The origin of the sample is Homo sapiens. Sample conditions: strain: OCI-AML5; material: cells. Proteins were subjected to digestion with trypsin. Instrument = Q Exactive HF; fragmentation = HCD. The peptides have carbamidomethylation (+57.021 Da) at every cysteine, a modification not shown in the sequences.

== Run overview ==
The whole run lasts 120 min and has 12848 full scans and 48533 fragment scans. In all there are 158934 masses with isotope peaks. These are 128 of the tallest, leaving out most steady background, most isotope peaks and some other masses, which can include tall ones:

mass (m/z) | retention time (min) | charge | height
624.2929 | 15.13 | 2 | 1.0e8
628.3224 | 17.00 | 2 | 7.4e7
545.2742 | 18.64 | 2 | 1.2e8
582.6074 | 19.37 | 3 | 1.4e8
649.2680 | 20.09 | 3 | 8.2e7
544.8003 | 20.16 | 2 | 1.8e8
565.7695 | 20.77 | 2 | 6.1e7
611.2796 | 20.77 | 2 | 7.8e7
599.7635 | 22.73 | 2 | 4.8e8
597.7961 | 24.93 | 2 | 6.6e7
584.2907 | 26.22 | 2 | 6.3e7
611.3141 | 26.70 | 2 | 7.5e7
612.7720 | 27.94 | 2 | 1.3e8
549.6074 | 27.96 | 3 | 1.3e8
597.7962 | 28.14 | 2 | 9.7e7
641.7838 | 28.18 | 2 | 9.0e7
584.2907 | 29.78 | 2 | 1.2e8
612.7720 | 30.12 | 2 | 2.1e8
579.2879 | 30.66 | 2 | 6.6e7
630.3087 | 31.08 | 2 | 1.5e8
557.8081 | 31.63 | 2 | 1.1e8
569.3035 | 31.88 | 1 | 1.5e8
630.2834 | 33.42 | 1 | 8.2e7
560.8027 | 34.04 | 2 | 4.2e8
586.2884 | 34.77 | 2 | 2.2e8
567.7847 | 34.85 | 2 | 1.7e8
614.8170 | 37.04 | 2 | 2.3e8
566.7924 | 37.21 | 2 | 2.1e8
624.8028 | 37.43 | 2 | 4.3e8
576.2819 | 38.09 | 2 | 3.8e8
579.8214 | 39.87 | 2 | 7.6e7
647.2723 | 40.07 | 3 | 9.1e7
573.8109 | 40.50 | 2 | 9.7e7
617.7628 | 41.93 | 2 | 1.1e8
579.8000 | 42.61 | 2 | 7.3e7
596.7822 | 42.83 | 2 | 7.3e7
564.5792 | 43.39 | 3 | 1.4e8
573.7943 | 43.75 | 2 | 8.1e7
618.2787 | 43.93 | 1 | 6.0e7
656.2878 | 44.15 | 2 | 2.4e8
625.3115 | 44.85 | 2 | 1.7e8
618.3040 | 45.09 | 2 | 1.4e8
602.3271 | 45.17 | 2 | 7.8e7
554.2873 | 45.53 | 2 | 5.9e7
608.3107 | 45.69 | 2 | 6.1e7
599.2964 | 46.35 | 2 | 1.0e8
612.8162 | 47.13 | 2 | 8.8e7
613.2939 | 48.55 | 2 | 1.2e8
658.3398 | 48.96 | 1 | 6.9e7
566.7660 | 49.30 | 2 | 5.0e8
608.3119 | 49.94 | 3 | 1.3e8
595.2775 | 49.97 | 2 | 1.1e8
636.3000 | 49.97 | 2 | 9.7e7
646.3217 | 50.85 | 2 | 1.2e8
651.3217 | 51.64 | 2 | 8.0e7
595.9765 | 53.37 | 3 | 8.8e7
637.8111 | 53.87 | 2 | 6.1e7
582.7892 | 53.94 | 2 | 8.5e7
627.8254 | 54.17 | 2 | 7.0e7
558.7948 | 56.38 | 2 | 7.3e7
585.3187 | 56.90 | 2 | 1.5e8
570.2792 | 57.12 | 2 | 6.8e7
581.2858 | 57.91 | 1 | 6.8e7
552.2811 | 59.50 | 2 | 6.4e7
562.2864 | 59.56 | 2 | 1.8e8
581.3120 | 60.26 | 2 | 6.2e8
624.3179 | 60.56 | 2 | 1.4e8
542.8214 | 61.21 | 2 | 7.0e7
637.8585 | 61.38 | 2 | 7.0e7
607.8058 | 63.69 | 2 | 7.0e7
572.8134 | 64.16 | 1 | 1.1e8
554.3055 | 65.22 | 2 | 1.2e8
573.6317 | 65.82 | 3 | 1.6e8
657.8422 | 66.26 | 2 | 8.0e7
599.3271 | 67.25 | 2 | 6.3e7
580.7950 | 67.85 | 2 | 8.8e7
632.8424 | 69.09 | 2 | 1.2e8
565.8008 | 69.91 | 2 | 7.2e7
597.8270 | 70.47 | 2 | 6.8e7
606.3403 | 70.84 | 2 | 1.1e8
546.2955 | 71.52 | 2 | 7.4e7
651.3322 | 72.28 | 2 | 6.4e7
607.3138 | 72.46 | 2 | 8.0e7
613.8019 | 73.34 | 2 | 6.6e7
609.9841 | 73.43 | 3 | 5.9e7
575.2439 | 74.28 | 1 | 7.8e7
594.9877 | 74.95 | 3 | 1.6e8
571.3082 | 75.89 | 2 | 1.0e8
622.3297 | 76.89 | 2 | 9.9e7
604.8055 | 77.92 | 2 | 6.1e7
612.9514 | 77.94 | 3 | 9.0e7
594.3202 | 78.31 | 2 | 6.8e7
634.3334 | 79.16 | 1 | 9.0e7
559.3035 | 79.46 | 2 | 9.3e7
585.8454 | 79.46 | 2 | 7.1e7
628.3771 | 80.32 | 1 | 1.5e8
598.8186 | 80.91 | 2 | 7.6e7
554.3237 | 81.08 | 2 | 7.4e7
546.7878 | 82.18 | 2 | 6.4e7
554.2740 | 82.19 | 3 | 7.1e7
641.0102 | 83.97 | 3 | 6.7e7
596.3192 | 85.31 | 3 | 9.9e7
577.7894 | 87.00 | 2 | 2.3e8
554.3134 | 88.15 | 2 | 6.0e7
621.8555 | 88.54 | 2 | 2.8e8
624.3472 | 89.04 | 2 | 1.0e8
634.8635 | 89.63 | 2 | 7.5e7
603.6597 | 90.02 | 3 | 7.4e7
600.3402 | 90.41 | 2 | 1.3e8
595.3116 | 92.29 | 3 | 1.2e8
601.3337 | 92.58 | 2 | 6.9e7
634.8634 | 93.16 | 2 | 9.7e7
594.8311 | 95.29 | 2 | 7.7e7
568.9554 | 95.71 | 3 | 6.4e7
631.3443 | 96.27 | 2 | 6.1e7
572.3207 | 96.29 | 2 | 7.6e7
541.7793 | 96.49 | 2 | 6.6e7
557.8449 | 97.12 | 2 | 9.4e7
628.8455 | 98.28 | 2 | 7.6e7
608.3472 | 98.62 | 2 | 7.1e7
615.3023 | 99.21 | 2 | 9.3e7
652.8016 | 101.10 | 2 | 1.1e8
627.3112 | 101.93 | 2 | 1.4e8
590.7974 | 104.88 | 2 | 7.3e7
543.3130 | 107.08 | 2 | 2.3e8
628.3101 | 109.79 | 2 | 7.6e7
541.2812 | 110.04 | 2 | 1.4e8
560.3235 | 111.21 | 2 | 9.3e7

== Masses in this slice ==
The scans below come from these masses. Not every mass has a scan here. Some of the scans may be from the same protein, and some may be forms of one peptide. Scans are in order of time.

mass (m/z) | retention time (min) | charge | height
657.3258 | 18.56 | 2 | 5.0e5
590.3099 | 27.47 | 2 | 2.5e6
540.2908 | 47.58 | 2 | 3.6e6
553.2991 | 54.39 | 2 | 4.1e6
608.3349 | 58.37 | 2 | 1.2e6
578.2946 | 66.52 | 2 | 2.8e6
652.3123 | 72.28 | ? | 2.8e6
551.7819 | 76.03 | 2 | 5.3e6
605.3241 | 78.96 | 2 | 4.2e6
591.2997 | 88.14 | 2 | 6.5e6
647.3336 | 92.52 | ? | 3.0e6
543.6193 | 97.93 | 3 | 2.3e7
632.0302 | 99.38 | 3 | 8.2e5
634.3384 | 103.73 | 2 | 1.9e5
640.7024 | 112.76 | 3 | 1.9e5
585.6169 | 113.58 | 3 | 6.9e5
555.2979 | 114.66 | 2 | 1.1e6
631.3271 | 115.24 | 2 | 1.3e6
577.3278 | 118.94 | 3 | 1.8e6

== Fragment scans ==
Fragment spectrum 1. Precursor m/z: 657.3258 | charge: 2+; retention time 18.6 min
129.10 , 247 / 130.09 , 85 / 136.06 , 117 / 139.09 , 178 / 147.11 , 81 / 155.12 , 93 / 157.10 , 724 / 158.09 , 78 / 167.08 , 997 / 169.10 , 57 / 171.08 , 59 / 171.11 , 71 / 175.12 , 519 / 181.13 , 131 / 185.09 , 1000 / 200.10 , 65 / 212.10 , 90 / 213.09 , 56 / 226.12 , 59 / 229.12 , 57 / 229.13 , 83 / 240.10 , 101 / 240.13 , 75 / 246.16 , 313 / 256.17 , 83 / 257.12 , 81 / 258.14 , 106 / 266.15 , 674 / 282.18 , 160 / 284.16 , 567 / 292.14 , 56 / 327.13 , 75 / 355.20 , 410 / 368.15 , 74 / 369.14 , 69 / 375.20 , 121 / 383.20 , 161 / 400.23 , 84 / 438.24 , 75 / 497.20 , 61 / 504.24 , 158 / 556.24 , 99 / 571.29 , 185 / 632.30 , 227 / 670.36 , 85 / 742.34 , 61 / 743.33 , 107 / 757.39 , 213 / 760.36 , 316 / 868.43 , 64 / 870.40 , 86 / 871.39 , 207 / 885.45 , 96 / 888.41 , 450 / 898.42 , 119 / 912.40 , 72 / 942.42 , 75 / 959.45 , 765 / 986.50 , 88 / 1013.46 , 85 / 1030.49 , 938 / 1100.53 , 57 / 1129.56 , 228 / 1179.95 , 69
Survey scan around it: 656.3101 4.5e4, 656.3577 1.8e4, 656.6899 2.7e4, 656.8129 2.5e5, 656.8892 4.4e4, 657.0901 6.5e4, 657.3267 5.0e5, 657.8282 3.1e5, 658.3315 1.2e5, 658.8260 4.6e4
First choice: (+26)-ASVAAQQQEEAR
Certainty: good, 90%
From: E3 ubiquitin-protein ligase ZNF598 (ZNF598, Q86UK7)
Interpreted peaks:
157.10 → a2
158.09 → y1-NH3
167.08 → b2-H2O
171.11 → int. VA
175.12 → y1
185.09 → b2
200.10 → int. AQ
229.13 → y2-NH3
240.13 → int. SVA-H2O
246.16 → y2
256.17 → a3
257.12 → int. QQ
258.14 → int. SVA
266.15 → b3-H2O
284.16 → b3
355.20 → b4
375.20 → y3
504.24 → y4
632.30 → y5
742.34 → y6-H2O
743.33 → y6-NH3
760.36 → y6
870.40 → y7-H2O
871.39 → y7-NH3
888.41 → y7
942.42 → y8-NH3
959.45 → y8
1013.46 → y9-NH3
1030.49 → y9
1129.56 → y10

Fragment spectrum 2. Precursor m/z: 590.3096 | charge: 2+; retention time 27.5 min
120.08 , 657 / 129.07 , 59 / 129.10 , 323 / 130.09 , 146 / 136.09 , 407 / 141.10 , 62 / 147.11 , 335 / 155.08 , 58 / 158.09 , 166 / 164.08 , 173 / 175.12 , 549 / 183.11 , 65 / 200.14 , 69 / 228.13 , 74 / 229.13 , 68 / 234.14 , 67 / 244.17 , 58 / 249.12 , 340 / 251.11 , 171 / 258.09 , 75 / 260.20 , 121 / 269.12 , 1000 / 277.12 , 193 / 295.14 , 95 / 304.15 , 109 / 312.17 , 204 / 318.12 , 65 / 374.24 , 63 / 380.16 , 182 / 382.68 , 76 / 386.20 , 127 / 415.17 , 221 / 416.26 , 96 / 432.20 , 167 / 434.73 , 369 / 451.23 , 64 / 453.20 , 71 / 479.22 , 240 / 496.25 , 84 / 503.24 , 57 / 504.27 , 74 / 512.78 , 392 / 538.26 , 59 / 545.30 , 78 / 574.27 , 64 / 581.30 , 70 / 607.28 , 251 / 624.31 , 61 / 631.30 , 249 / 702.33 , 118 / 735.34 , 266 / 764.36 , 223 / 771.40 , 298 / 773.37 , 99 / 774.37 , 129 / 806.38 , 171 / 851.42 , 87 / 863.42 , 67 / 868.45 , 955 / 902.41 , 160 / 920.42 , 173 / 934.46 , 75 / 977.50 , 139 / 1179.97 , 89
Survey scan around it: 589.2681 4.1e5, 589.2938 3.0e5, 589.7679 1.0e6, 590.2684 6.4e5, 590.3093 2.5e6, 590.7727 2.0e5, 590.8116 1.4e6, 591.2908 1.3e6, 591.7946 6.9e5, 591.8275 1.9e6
First choice: (+26)-HSEVQQANLK
Certainty: fair, 80%
From: Coatomer subunit beta' (COPB2, P35606), if the peptide is right
Interpreted peaks:
129.10 → y1-H2O
130.09 → y1-NH3
136.09 → a1
147.11 → y1
164.08 → b1
251.11 → b2
260.20 → y2
295.14 → b5-H2O^2+
304.15 → b5^2+
374.24 → y3
380.16 → b3
451.23 → a4
479.22 → b4
581.30 → p-H2O^2+
607.28 → b5
735.34 → b6
806.38 → b7
902.41 → b8-H2O
920.42 → b8

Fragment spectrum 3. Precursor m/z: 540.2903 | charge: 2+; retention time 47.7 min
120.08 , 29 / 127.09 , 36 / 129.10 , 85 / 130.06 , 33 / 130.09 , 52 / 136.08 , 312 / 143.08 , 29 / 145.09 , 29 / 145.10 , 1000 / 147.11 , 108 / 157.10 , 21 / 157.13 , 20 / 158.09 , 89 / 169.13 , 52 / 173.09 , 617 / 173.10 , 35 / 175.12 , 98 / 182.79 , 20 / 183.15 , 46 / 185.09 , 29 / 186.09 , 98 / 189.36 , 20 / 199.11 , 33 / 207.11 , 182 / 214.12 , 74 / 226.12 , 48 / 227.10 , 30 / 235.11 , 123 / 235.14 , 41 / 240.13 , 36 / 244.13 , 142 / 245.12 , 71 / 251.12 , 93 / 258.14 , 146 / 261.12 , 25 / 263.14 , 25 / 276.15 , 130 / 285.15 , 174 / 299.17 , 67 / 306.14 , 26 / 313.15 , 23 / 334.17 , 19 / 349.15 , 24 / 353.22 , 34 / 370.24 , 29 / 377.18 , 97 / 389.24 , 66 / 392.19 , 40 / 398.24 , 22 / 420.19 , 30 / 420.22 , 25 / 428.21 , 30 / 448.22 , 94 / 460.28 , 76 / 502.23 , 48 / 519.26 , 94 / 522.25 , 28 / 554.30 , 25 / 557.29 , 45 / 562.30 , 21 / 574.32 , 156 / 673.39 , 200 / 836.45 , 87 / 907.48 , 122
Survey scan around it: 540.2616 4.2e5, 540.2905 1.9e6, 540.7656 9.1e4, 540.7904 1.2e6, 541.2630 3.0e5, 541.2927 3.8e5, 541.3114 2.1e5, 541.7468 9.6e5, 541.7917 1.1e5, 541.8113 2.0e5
First choice: TAAYVNAIEK
Certainty: firm, 99%
From: Glutamate dehydrogenase 1, mitochondrial (GLUD1, P00367) (or a close relative)
Interpreted peaks:
129.10 → y1-H2O
130.09 → y1-NH3
136.08 → immonium Y
143.08 → int. AA
145.10 → a2
147.11 → y1
158.09 → int. NA-CO
173.09 → b2
186.09 → int. NA
207.11 → int. AY-CO
214.12 → int. VN
226.12 → b3-H2O
235.11 → int. AY
235.14 → int. YV-CO
244.13 → b3
258.14 → y2-H2O
263.14 → int. YV
276.15 → y2
285.15 → int. VNA
299.17 → int. NAI
306.14 → int. AAY
334.17 → int. AYV
377.18 → int. YVN
389.24 → y3
398.24 → int. VNAI
428.21 → int. NAIE
448.22 → int. AYVN
460.28 → y4
557.29 → y5-NH3
574.32 → y5
673.39 → y6
836.45 → y7
907.48 → y8

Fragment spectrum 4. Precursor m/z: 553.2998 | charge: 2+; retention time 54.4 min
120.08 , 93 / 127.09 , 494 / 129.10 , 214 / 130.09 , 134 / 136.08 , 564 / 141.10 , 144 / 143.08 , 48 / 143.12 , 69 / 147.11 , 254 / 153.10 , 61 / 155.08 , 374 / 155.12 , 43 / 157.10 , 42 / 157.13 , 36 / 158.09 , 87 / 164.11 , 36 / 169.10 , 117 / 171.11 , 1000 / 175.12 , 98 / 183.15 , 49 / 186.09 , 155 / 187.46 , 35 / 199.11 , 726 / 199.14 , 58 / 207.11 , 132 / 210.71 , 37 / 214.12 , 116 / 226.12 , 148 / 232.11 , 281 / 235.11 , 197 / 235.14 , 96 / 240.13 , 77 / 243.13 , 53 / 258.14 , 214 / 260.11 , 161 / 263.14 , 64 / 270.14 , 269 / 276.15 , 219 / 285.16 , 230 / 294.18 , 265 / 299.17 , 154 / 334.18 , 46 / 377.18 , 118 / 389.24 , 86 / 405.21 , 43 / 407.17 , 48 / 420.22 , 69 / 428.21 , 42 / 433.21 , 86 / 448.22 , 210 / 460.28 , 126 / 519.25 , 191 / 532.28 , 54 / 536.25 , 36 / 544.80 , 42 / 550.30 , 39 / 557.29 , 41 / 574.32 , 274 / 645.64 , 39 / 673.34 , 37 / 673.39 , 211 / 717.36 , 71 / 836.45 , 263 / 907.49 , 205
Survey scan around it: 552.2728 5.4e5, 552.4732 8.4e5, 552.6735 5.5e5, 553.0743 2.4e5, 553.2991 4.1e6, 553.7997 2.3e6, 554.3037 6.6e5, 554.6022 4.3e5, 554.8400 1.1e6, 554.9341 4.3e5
Against scan 3, the neutral mass is about 26.02 Da heavier. The peaks in common include that scan's y1, y2, y3, y4, y5, y6, y7 and y8. Shifted by that mass: scan 3's b2 to 199.11, b3 to 270.14.
First choice: (+26)-TAAYVNAIEK
Certainty: good, 85%
From: Glutamate dehydrogenase 1, mitochondrial (GLUD1, P00367) (or a close relative)
Interpreted peaks:
129.10 → y1-H2O
130.09 → y1-NH3
136.08 → immonium Y
143.08 → int. AA
147.11 → y1
158.09 → int. NA-CO
171.11 → a2
186.09 → int. NA
199.11 → b2
207.11 → int. AY-CO
214.12 → int. VN
235.11 → int. AY
235.14 → int. YV-CO
243.13 → int. IE
258.14 → y2-H2O
263.14 → int. YV
270.14 → b3
276.15 → y2
285.16 → int. VNA
299.17 → int. NAI
334.18 → int. AYV
377.18 → int. YVN
389.24 → y3
405.21 → a4
428.21 → int. NAIE
433.21 → b4
448.22 → int. AYVN
460.28 → y4
532.28 → b5
557.29 → y5-NH3
574.32 → y5
673.39 → y6
717.36 → b7
836.45 → y7
907.49 → y8

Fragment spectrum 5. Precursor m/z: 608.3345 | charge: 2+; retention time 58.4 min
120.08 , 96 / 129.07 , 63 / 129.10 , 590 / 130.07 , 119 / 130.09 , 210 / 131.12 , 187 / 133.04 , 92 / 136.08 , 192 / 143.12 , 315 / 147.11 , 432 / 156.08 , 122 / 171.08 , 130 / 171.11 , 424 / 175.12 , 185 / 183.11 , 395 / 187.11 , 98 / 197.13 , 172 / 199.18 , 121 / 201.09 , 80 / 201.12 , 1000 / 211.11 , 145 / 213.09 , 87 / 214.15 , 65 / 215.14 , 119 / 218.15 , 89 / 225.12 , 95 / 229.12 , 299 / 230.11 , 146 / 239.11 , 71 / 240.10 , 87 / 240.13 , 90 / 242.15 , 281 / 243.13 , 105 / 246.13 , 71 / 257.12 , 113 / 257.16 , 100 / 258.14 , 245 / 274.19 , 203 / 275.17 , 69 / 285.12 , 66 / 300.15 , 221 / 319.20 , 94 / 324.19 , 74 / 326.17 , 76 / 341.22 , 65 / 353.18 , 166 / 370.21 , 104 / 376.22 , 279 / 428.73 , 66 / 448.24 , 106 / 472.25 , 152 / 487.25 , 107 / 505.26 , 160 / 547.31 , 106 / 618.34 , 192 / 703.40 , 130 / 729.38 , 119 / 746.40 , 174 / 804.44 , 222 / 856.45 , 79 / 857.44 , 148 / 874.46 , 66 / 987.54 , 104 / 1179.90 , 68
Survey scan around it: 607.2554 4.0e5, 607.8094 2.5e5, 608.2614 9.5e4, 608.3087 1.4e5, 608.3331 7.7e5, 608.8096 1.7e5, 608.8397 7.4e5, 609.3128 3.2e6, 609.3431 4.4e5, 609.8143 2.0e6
First choice: EVLQQLETQK
Certainty: firm, 99%
From: Geranylgeranyl transferase type-2 subunit alpha (RABGGTA, Q92696)
Interpreted peaks:
129.10 → y1-H2O
130.09 → y1-NH3
147.11 → y1
201.12 → a2
211.11 → b2-H2O
229.12 → b2
257.16 → y2-H2O
258.14 → y2-NH3
275.17 → y2
324.19 → b3-H2O
341.22 → int. VLQ
370.21 → int. LQQ
376.22 → y3
428.73 → y7-H2O^2+
487.25 → y4-H2O
505.26 → y4
618.34 → y5
729.38 → y6-NH3
746.40 → y6
856.45 → y7-H2O
857.44 → y7-NH3
874.46 → y7
987.54 → y8

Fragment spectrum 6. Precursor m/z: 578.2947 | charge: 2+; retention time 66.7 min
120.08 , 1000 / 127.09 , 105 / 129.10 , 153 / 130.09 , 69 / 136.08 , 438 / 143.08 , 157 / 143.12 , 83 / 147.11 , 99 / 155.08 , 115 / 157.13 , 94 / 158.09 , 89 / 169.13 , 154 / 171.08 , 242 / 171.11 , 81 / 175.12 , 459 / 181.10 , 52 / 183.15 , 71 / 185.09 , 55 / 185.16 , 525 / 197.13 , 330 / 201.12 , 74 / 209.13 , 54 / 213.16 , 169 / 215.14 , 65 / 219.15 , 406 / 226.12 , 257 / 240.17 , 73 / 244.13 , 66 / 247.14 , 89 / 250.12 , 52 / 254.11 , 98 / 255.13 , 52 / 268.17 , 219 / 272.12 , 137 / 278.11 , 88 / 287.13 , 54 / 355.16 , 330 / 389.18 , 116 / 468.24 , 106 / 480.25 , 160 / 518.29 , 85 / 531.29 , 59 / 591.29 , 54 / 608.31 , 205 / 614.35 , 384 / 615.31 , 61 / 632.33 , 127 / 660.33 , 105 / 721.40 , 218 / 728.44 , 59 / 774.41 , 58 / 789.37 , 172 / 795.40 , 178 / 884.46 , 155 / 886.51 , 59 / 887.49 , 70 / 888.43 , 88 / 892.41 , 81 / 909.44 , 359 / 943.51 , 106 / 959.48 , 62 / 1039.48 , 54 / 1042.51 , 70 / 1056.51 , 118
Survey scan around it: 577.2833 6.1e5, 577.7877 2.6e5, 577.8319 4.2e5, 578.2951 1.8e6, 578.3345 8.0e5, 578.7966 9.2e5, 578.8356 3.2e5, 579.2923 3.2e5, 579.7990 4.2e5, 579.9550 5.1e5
First choice: VFNYNTLER
Certainty: firm, 99%
From: Coatomer subunit beta' (COPB2, P35606)
Interpreted peaks:
120.08 → immonium F
136.08 → immonium Y
158.09 → y1-NH3
175.12 → y1
219.15 → a2
247.14 → b2
287.13 → y2-NH3
518.29 → y4
615.31 → y5-NH3
632.33 → y5
795.40 → y6
892.41 → y7-NH3
909.44 → y7
1039.48 → y8-NH3
1056.51 → y8

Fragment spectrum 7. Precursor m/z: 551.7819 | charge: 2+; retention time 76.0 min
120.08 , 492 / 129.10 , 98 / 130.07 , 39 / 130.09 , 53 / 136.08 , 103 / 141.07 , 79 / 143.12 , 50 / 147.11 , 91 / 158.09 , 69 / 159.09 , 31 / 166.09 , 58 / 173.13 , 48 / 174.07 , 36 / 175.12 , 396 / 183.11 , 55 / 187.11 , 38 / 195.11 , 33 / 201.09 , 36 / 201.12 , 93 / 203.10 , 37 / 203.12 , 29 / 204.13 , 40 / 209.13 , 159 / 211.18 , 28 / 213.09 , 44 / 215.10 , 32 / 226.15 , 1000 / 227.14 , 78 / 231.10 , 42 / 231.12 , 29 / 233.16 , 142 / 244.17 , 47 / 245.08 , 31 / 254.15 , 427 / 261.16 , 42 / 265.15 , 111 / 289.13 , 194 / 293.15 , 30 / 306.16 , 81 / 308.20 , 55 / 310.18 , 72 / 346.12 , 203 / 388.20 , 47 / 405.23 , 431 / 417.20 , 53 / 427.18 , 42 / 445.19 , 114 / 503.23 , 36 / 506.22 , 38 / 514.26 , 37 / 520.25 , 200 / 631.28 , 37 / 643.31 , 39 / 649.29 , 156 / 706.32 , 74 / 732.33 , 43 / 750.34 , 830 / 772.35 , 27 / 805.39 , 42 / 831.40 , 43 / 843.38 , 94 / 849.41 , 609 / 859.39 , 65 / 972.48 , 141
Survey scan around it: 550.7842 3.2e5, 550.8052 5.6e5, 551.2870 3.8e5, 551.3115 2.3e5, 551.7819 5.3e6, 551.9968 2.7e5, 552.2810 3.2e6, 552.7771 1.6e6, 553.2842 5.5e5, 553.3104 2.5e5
First choice: (+26)-NLVTEDVMR
Certainty: good, 90%
From: Glucose-6-phosphate isomerase (GPI, P06744)
Interpreted peaks:
141.07 → b1
158.09 → y1-NH3
173.13 → int. VT-CO
175.12 → y1
183.11 → int. VT-H2O
187.11 → int. DV-CO
201.12 → int. VT
203.10 → int. TE-CO
203.12 → int. VM-CO
213.09 → int. TE-H2O
215.10 → int. DV
226.15 → a2
231.10 → int. TE
231.12 → int. VM
245.08 → int. ED
254.15 → b2
289.13 → y2-NH3
306.16 → y2
346.12 → int. TED
388.20 → y3-NH3
405.23 → y3
445.19 → int. VTED
503.23 → y4-NH3
520.25 → y4
631.28 → y5-H2O
649.29 → y5
732.33 → y6-H2O
750.34 → y6
831.40 → y7-H2O
849.41 → y7

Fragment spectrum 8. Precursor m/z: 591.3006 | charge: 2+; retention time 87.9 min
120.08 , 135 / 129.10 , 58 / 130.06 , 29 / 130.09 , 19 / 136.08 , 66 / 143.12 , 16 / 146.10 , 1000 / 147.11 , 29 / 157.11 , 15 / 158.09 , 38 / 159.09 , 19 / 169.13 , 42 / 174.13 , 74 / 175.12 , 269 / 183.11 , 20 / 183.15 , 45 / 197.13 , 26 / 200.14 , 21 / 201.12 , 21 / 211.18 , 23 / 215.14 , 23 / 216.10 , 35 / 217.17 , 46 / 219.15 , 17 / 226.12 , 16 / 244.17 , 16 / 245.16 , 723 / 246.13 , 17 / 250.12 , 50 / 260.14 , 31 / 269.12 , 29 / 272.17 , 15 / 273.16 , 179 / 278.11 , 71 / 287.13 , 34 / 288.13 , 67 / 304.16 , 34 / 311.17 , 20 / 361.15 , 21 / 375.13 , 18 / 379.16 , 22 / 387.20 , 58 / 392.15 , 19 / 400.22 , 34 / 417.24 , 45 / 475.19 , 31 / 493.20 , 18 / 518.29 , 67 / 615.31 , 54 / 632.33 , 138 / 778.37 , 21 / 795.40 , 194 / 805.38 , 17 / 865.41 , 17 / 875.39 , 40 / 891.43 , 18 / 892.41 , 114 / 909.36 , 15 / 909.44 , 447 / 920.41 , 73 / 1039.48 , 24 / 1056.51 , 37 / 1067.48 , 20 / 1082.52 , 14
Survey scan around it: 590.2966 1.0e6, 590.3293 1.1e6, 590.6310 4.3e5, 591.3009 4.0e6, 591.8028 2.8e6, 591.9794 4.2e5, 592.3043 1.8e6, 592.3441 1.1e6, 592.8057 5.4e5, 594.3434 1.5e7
Compared with scan 6, this peptide measures about 26.01 Da heavier. Recurring here: scan 6's y1, y4, y5, y6, y7 and y8. Shifted by that mass: that scan's b2 to 273.16.
First choice: (+26)-VFNYNTLER
Certainty: good, 85%
From: Coatomer subunit beta' (COPB2, P35606)
Interpreted peaks:
120.08 → immonium F
136.08 → immonium Y
157.11 → y1-H2O
158.09 → y1-NH3
175.12 → y1
197.13 → int. TL-H2O
215.14 → int. TL
216.10 → int. NT
245.16 → a2
250.12 → int. NY-CO
273.16 → b2
278.11 → int. NY
287.13 → y2-NH3
304.16 → y2
361.15 → int. YNT-H2O
379.16 → int. YNT
387.20 → b3
392.15 → int. NYN
400.22 → y3-NH3
417.24 → y3
493.20 → int. NYNT
518.29 → y4
615.31 → y5-NH3
632.33 → y5
778.37 → y6-NH3
795.40 → y6
891.43 → y7-H2O
892.41 → y7-NH3
909.44 → y7
1039.48 → y8-NH3
1056.51 → y8

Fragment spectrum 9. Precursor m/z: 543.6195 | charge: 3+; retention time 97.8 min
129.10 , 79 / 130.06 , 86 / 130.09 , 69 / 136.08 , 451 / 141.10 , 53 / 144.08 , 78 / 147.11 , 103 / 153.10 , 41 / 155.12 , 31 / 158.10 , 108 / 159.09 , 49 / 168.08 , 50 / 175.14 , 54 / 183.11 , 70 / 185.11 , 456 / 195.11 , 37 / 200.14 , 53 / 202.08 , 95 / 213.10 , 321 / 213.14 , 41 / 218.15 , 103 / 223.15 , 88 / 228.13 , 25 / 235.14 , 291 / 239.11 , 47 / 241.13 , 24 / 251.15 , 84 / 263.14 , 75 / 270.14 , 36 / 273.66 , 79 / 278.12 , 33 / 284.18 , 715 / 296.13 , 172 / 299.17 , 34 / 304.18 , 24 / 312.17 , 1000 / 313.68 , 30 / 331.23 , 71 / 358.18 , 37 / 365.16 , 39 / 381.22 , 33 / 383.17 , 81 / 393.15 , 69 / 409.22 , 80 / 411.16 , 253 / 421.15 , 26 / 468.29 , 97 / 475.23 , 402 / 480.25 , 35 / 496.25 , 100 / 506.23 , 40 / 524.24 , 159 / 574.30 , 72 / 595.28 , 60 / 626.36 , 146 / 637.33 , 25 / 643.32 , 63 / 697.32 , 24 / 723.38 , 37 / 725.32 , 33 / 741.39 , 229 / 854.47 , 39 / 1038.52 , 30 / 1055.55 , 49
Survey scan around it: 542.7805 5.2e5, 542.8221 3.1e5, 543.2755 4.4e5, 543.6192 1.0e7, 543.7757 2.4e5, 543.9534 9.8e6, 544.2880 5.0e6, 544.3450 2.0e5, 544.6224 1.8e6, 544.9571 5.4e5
First choice: (+26)-VWYVSNIDGTHIAK
Certainty: good, 90%
From: Glucose-6-phosphate isomerase (GPI, P06744)
Interpreted peaks:
129.10 → y1-H2O
130.09 → y1-NH3
136.08 → immonium Y
147.11 → y1
159.09 → immonium W
200.14 → y2-H2O
202.08 → int. SN
218.15 → y2
223.15 → int. HI-CO
228.13 → int. NI
235.14 → int. YV-CO
239.11 → int. TH
251.15 → int. HI
263.14 → int. YV
278.12 → int. GTH-H2O
284.18 → a2
296.13 → int. GTH
312.17 → b2
313.68 → y6^2+
331.23 → y3
409.22 → int. GTHI
411.16 → int. DGTH
468.29 → y4
475.23 → b3
574.30 → b4
626.36 → y6
643.32 → b5-H2O
723.38 → y7-H2O
741.39 → y7
854.47 → y8
1038.52 → y10-NH3
1055.55 → y10

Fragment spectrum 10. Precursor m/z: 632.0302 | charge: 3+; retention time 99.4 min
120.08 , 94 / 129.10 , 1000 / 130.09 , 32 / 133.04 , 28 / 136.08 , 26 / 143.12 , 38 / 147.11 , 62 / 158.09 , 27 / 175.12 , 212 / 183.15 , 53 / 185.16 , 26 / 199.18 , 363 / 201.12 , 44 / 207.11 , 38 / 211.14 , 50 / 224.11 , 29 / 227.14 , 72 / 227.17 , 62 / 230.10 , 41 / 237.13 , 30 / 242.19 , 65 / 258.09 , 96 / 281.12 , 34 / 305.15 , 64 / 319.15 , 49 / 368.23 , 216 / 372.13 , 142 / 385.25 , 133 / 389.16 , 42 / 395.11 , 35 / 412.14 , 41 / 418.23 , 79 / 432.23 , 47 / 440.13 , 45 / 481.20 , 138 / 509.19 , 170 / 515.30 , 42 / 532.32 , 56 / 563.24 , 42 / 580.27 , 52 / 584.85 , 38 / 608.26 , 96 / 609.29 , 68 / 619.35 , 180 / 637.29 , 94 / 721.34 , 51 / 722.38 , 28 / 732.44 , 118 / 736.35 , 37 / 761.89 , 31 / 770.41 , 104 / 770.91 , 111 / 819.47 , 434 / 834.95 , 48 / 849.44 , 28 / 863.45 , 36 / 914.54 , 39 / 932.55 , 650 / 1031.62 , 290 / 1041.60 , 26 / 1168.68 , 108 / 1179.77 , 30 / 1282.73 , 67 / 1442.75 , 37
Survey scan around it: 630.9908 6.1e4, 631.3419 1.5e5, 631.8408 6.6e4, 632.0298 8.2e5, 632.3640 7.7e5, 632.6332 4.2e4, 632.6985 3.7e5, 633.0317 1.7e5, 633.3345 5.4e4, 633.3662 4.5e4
First choice: IIKPCNHVLSLSFPIR
Certainty: firm, 99%
From: Glutamate dehydrogenase 1, mitochondrial (GLUD1, P00367) (or a close relative)
Interpreted peaks:
120.08 → immonium F
133.04 → immonium C(cam)
158.09 → y1-NH3
175.12 → y1
183.15 → int. PI-CO
199.18 → a2
201.12 → int. LS
211.14 → int. PI
227.17 → b2
230.10 → int. PC-CO
237.13 → int. HV
242.19 → int. IK
258.09 → int. PC
368.23 → y3-NH3
372.13 → int. PCN
385.25 → y3
412.14 → int. CNH
432.23 → b7^2+
509.19 → int. PCNH
515.30 → y4-NH3
532.32 → y4
584.85 → y10^2+
608.26 → int. PCNHV
619.35 → y5
721.34 → int. PCNHVL
732.44 → y6
761.89 → y13-NH3^2+
770.41 → y13^2+
770.91 → y13^2+ M+1
819.47 → y7
863.45 → b7
914.54 → y8-H2O
932.55 → y8
1031.62 → y9
1168.68 → y10
1282.73 → y11
1442.75 → y12

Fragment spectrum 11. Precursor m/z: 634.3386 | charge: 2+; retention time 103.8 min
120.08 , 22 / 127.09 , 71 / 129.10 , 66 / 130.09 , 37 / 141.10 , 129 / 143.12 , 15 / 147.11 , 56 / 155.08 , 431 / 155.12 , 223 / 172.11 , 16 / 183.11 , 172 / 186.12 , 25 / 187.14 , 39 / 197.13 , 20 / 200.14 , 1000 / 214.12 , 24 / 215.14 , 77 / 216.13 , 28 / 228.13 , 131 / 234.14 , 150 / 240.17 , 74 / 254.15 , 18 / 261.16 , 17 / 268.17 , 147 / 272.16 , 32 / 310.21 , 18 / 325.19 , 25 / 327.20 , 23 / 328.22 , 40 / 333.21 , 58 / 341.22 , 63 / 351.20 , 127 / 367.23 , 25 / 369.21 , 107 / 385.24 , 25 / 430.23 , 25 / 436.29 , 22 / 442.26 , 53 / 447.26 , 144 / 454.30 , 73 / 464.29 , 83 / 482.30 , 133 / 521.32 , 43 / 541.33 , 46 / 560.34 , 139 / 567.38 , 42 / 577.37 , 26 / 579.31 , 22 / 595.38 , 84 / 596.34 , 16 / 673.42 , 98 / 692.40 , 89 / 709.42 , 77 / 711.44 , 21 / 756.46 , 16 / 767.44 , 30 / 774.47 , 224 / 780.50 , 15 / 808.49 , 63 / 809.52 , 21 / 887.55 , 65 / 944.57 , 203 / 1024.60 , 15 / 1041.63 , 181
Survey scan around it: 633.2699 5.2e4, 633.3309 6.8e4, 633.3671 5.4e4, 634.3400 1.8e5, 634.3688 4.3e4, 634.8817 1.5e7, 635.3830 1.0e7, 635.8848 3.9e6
First choice: unknown

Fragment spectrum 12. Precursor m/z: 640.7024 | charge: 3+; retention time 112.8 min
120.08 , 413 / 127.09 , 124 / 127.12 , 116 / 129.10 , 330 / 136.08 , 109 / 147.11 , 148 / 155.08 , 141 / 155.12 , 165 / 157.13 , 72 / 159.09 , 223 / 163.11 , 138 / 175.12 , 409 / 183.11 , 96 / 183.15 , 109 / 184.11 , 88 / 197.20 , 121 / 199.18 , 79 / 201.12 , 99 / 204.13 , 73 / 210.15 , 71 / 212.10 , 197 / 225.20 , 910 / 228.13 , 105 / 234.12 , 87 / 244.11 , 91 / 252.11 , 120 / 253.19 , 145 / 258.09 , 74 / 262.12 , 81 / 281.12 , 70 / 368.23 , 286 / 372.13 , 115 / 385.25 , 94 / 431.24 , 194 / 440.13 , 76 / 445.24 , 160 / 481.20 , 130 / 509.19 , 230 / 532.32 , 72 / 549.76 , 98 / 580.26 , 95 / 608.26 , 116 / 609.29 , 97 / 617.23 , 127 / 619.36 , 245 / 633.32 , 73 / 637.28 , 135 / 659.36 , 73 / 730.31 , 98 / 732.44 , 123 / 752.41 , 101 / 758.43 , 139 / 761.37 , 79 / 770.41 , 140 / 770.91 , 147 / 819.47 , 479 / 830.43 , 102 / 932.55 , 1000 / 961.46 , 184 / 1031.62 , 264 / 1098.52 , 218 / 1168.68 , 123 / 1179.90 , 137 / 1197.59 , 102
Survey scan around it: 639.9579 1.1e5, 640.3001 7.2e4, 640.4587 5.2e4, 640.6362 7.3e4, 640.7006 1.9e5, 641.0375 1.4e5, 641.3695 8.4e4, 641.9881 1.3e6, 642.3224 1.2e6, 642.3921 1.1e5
Relative to scan 10, the neutral mass is about 26.02 Da heavier. The peaks in common include that scan's y4, y5, y6, y7, y8, y9, y10 and y13^2+. Shifted by that mass, divided by the ion's charge: that scan's b2 to 253.19, b7^2+ to 445.24.
First choice: (+26)-IIKPCNHVLSLSFPIR
Certainty: good, 85%
From: Glutamate dehydrogenase 1, mitochondrial (GLUD1, P00367) (or a close relative)
Interpreted peaks:
120.08 → immonium F
175.12 → y1
183.11 → int. LS-H2O
201.12 → int. LS
225.20 → a2
252.11 → int. NH
253.19 → b2
258.09 → int. PC
368.23 → y3-NH3
372.13 → int. PCN
385.25 → y3
445.24 → b7^2+
509.19 → int. PCNH
532.32 → y4
608.26 → int. PCNHV
619.36 → y5
732.44 → y6
752.41 → b6
770.41 → y13^2+
770.91 → y13^2+ M+1
819.47 → y7
932.55 → y8
1031.62 → y9
1168.68 → y10

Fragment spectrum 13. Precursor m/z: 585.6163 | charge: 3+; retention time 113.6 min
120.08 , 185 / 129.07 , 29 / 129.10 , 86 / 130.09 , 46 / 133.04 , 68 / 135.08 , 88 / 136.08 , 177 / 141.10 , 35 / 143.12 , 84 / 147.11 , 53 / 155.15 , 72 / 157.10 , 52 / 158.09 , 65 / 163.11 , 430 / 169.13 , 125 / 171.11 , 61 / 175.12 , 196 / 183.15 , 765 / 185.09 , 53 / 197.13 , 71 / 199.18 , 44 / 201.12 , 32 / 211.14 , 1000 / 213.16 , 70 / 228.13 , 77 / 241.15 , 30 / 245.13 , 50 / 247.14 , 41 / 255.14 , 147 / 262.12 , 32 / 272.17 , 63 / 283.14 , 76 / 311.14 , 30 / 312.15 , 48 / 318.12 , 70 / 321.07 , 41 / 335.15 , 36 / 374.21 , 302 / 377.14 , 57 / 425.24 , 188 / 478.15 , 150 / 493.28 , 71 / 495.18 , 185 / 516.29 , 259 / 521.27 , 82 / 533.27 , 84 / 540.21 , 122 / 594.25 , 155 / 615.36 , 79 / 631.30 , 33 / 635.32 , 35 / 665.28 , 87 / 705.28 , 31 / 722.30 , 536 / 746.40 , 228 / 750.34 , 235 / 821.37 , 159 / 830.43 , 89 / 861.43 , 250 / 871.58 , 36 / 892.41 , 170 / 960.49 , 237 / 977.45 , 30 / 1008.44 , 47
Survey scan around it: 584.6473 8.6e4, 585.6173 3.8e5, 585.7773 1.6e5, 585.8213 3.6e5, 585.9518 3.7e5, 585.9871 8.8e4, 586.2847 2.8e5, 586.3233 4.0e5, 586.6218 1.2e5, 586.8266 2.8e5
First choice: (+26)-LAYFNDIAVGAVCCR
Certainty: good, 90%
From: N-alpha-acetyltransferase 50 (NAA50, Q9GZZ1)
Interpreted peaks:
120.08 → immonium F
129.07 → int. GA
129.10 → int. VG-CO
133.04 → immonium C(cam)
136.08 → immonium Y
143.12 → int. AV-CO
157.10 → int. VG
158.09 → y1-NH3
171.11 → int. AV
175.12 → y1
183.15 → a2
211.14 → b2
228.13 → int. AVG
262.12 → int. FN
283.14 → int. YF-CO
311.14 → int. YF
318.12 → y2-NH3
321.07 → int. CC
335.15 → y2
374.21 → b3
377.14 → int. FND
478.15 → y3-NH3
493.28 → a4
495.18 → y3
521.27 → b4
540.21 → int. YFND
594.25 → y4
635.32 → b5
665.28 → y5
705.28 → y6-NH3
722.30 → y6
750.34 → b6
821.37 → y7
892.41 → y8

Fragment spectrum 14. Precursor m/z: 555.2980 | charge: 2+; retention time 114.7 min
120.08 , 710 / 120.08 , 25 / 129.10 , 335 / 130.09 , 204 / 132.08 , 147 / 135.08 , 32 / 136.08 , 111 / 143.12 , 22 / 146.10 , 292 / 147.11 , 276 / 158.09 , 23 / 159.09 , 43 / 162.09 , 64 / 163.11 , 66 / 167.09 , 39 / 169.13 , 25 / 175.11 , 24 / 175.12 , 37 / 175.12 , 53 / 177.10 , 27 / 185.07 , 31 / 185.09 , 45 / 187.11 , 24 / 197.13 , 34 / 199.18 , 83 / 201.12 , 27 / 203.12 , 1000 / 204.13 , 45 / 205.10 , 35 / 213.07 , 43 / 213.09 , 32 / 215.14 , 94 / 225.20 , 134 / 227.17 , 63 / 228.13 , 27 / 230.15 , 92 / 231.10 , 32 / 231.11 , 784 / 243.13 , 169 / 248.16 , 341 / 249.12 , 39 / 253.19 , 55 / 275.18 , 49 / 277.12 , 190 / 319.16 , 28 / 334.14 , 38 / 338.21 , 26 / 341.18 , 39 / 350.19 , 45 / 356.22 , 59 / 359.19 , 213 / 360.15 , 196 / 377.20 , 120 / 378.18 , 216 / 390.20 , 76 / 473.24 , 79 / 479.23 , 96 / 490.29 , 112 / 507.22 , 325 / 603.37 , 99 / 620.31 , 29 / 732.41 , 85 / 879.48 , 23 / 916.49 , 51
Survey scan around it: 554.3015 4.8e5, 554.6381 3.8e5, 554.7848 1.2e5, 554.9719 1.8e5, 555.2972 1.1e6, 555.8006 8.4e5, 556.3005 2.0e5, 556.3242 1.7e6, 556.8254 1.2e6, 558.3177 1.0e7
First choice: (+26)-FGFEIIETK
Certainty: good, 90%
From: N-alpha-acetyltransferase 50 (NAA50, Q9GZZ1)
Interpreted peaks:
120.08 → immonium F
129.10 → y1-H2O
130.09 → y1-NH3
146.10 → a1
147.11 → y1
177.10 → int. GF-CO
199.18 → int. II-CO
203.12 → a2
205.10 → int. GF
213.09 → int. ET-H2O
215.14 → int. EI-CO
227.17 → int. II
230.15 → y2-H2O
231.10 → int. ET
231.11 → b2
243.13 → int. EI
248.16 → y2
249.12 → int. FE-CO
277.12 → int. FE
334.14 → int. GFE
338.21 → int. EII-H2O
350.19 → a3
356.22 → int. EII
359.19 → y3-H2O
377.20 → y3
378.18 → b3
390.20 → int. FEI
479.23 → a4
490.29 → y4
507.22 → b4
603.37 → y5
620.31 → b5
732.41 → y6
879.48 → y7

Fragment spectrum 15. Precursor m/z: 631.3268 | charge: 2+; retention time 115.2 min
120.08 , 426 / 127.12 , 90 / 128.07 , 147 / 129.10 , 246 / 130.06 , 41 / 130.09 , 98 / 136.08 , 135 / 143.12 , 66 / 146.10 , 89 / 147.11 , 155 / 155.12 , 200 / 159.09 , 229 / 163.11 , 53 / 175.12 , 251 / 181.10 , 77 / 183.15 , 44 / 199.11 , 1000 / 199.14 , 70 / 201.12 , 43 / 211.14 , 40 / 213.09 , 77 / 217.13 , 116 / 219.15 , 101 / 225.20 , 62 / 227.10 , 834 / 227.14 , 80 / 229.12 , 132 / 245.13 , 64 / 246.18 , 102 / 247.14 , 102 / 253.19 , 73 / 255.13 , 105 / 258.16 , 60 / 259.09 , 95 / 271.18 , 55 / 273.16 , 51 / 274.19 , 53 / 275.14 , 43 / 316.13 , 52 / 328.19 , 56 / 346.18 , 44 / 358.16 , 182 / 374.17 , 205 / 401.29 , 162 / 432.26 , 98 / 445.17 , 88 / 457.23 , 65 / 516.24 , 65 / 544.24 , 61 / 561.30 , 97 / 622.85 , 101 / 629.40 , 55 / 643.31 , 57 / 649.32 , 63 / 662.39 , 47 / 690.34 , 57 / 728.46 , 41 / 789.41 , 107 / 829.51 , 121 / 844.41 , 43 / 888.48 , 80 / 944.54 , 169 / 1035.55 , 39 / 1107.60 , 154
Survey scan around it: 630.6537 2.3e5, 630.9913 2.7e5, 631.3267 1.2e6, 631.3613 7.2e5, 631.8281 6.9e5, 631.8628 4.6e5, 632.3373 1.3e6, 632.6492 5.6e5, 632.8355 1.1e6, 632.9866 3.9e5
First choice: (+26)-EAFVVEEWVK
Certainty: good, 90%
From: Coatomer subunit beta' (COPB2, P35606)
Interpreted peaks:
120.08 → immonium F
128.07 → a1
129.10 → y1-H2O
130.09 → y1-NH3
147.11 → y1
159.09 → immonium W
199.11 → a2
199.14 → int. VV
201.12 → int. VE-CO
219.15 → int. FV-CO
227.10 → b2
229.12 → int. VE
246.18 → y2
247.14 → int. FV
259.09 → int. EE
316.13 → int. EW
328.19 → int. VVE
346.18 → a3
358.16 → int. VEE
374.17 → b3
432.26 → y3
445.17 → int. EEW
457.23 → int. VVEE
544.24 → int. VEEW
561.30 → y4
690.34 → y5
789.41 → y6
888.48 → y7
1035.55 → y8

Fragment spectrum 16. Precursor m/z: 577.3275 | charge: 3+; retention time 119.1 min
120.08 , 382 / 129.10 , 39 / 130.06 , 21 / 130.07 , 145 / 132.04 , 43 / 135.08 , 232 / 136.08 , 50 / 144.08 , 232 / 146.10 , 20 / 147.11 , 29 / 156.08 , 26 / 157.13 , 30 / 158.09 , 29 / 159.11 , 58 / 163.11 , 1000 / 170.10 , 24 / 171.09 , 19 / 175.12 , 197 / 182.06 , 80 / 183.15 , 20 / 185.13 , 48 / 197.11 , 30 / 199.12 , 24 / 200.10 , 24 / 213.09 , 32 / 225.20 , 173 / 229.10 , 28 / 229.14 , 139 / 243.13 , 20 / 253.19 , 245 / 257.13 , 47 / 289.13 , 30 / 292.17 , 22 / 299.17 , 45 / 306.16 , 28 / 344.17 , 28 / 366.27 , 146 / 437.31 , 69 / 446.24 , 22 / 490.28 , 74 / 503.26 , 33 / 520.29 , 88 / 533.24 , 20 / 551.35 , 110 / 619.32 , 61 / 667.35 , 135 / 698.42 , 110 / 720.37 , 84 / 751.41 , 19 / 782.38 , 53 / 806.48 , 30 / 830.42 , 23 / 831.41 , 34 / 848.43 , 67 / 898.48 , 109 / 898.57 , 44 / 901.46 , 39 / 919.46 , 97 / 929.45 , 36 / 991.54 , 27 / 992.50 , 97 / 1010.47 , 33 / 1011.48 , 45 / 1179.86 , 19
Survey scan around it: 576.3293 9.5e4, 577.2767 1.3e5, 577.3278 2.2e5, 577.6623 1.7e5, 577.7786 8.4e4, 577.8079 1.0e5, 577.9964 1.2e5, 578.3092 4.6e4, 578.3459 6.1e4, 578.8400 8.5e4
First choice: (+26)-ILLANFLAQTEALMR
Certainty: good, 90%
From: Glucose-6-phosphate isomerase (GPI, P06744)
Interpreted peaks:
120.08 → immonium F
158.09 → y1-NH3
175.12 → y1
225.20 → a2
253.19 → b2
289.13 → y2-NH3
299.17 → int. LAN
306.16 → y2
366.27 → b3
437.31 → b4
446.24 → int. LANF
490.28 → y4
551.35 → b5
619.32 → y5
698.42 → b6
720.37 → y6
830.42 → y7-H2O
831.41 → y7-NH3
848.43 → y7
901.46 → y8-H2O
919.46 → y8

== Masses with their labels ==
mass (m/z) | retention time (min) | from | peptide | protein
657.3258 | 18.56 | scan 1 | (+26)-ASVAAQQQEEAR | ZNF598
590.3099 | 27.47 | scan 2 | (+26)-HSEVQQANLK (uncertain) | COPB2, if the peptide is right
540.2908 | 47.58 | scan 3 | TAAYVNAIEK | GLUD1 (or a close relative)
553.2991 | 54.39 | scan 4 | (+26)-TAAYVNAIEK | GLUD1 (or a close relative)
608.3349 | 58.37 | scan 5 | EVLQQLETQK | RABGGTA
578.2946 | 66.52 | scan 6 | VFNYNTLER | COPB2
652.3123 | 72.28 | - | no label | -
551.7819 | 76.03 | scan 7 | (+26)-NLVTEDVMR | GPI
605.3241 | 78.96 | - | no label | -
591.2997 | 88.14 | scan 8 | (+26)-VFNYNTLER | COPB2
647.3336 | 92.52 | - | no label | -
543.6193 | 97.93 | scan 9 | (+26)-VWYVSNIDGTHIAK | GPI
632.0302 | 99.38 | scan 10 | IIKPCNHVLSLSFPIR | GLUD1 (or a close relative)
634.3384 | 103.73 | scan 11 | no label | -
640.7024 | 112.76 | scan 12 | (+26)-IIKPCNHVLSLSFPIR | GLUD1 (or a close relative)
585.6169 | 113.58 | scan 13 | (+26)-LAYFNDIAVGAVCCR | NAA50
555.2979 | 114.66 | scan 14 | (+26)-FGFEIIETK | NAA50
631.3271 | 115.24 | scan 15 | (+26)-EAFVVEEWVK | COPB2
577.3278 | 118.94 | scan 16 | (+26)-ILLANFLAQTEALMR | GPI

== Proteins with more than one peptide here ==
- Scans 3, 4, 10 and 12: 2 peptides of Glutamate dehydrogenase 1, mitochondrial (GLUD1, P00367). These scans cover residues 108-123 and 536-545 of its 558 residues. Each could also come from a close relative.
- Scans 6, 8 and 15: 2 peptides of Coatomer subunit beta' (COPB2, P35606). These scans cover residues 83-91 and 803-812 of its 906 residues. Scan 2 may belong here too.
- Scans 7, 9 and 16: 3 peptides of Glucose-6-phosphate isomerase (GPI, P06744). These scans cover residues 58-66, 181-194 and 424-438 of its 558 residues.
- Scans 13 and 14: 2 peptides of N-alpha-acetyltransferase 50 (NAA50, Q9GZZ1). These scans cover residues 48-62 and 127-135 of its 169 residues.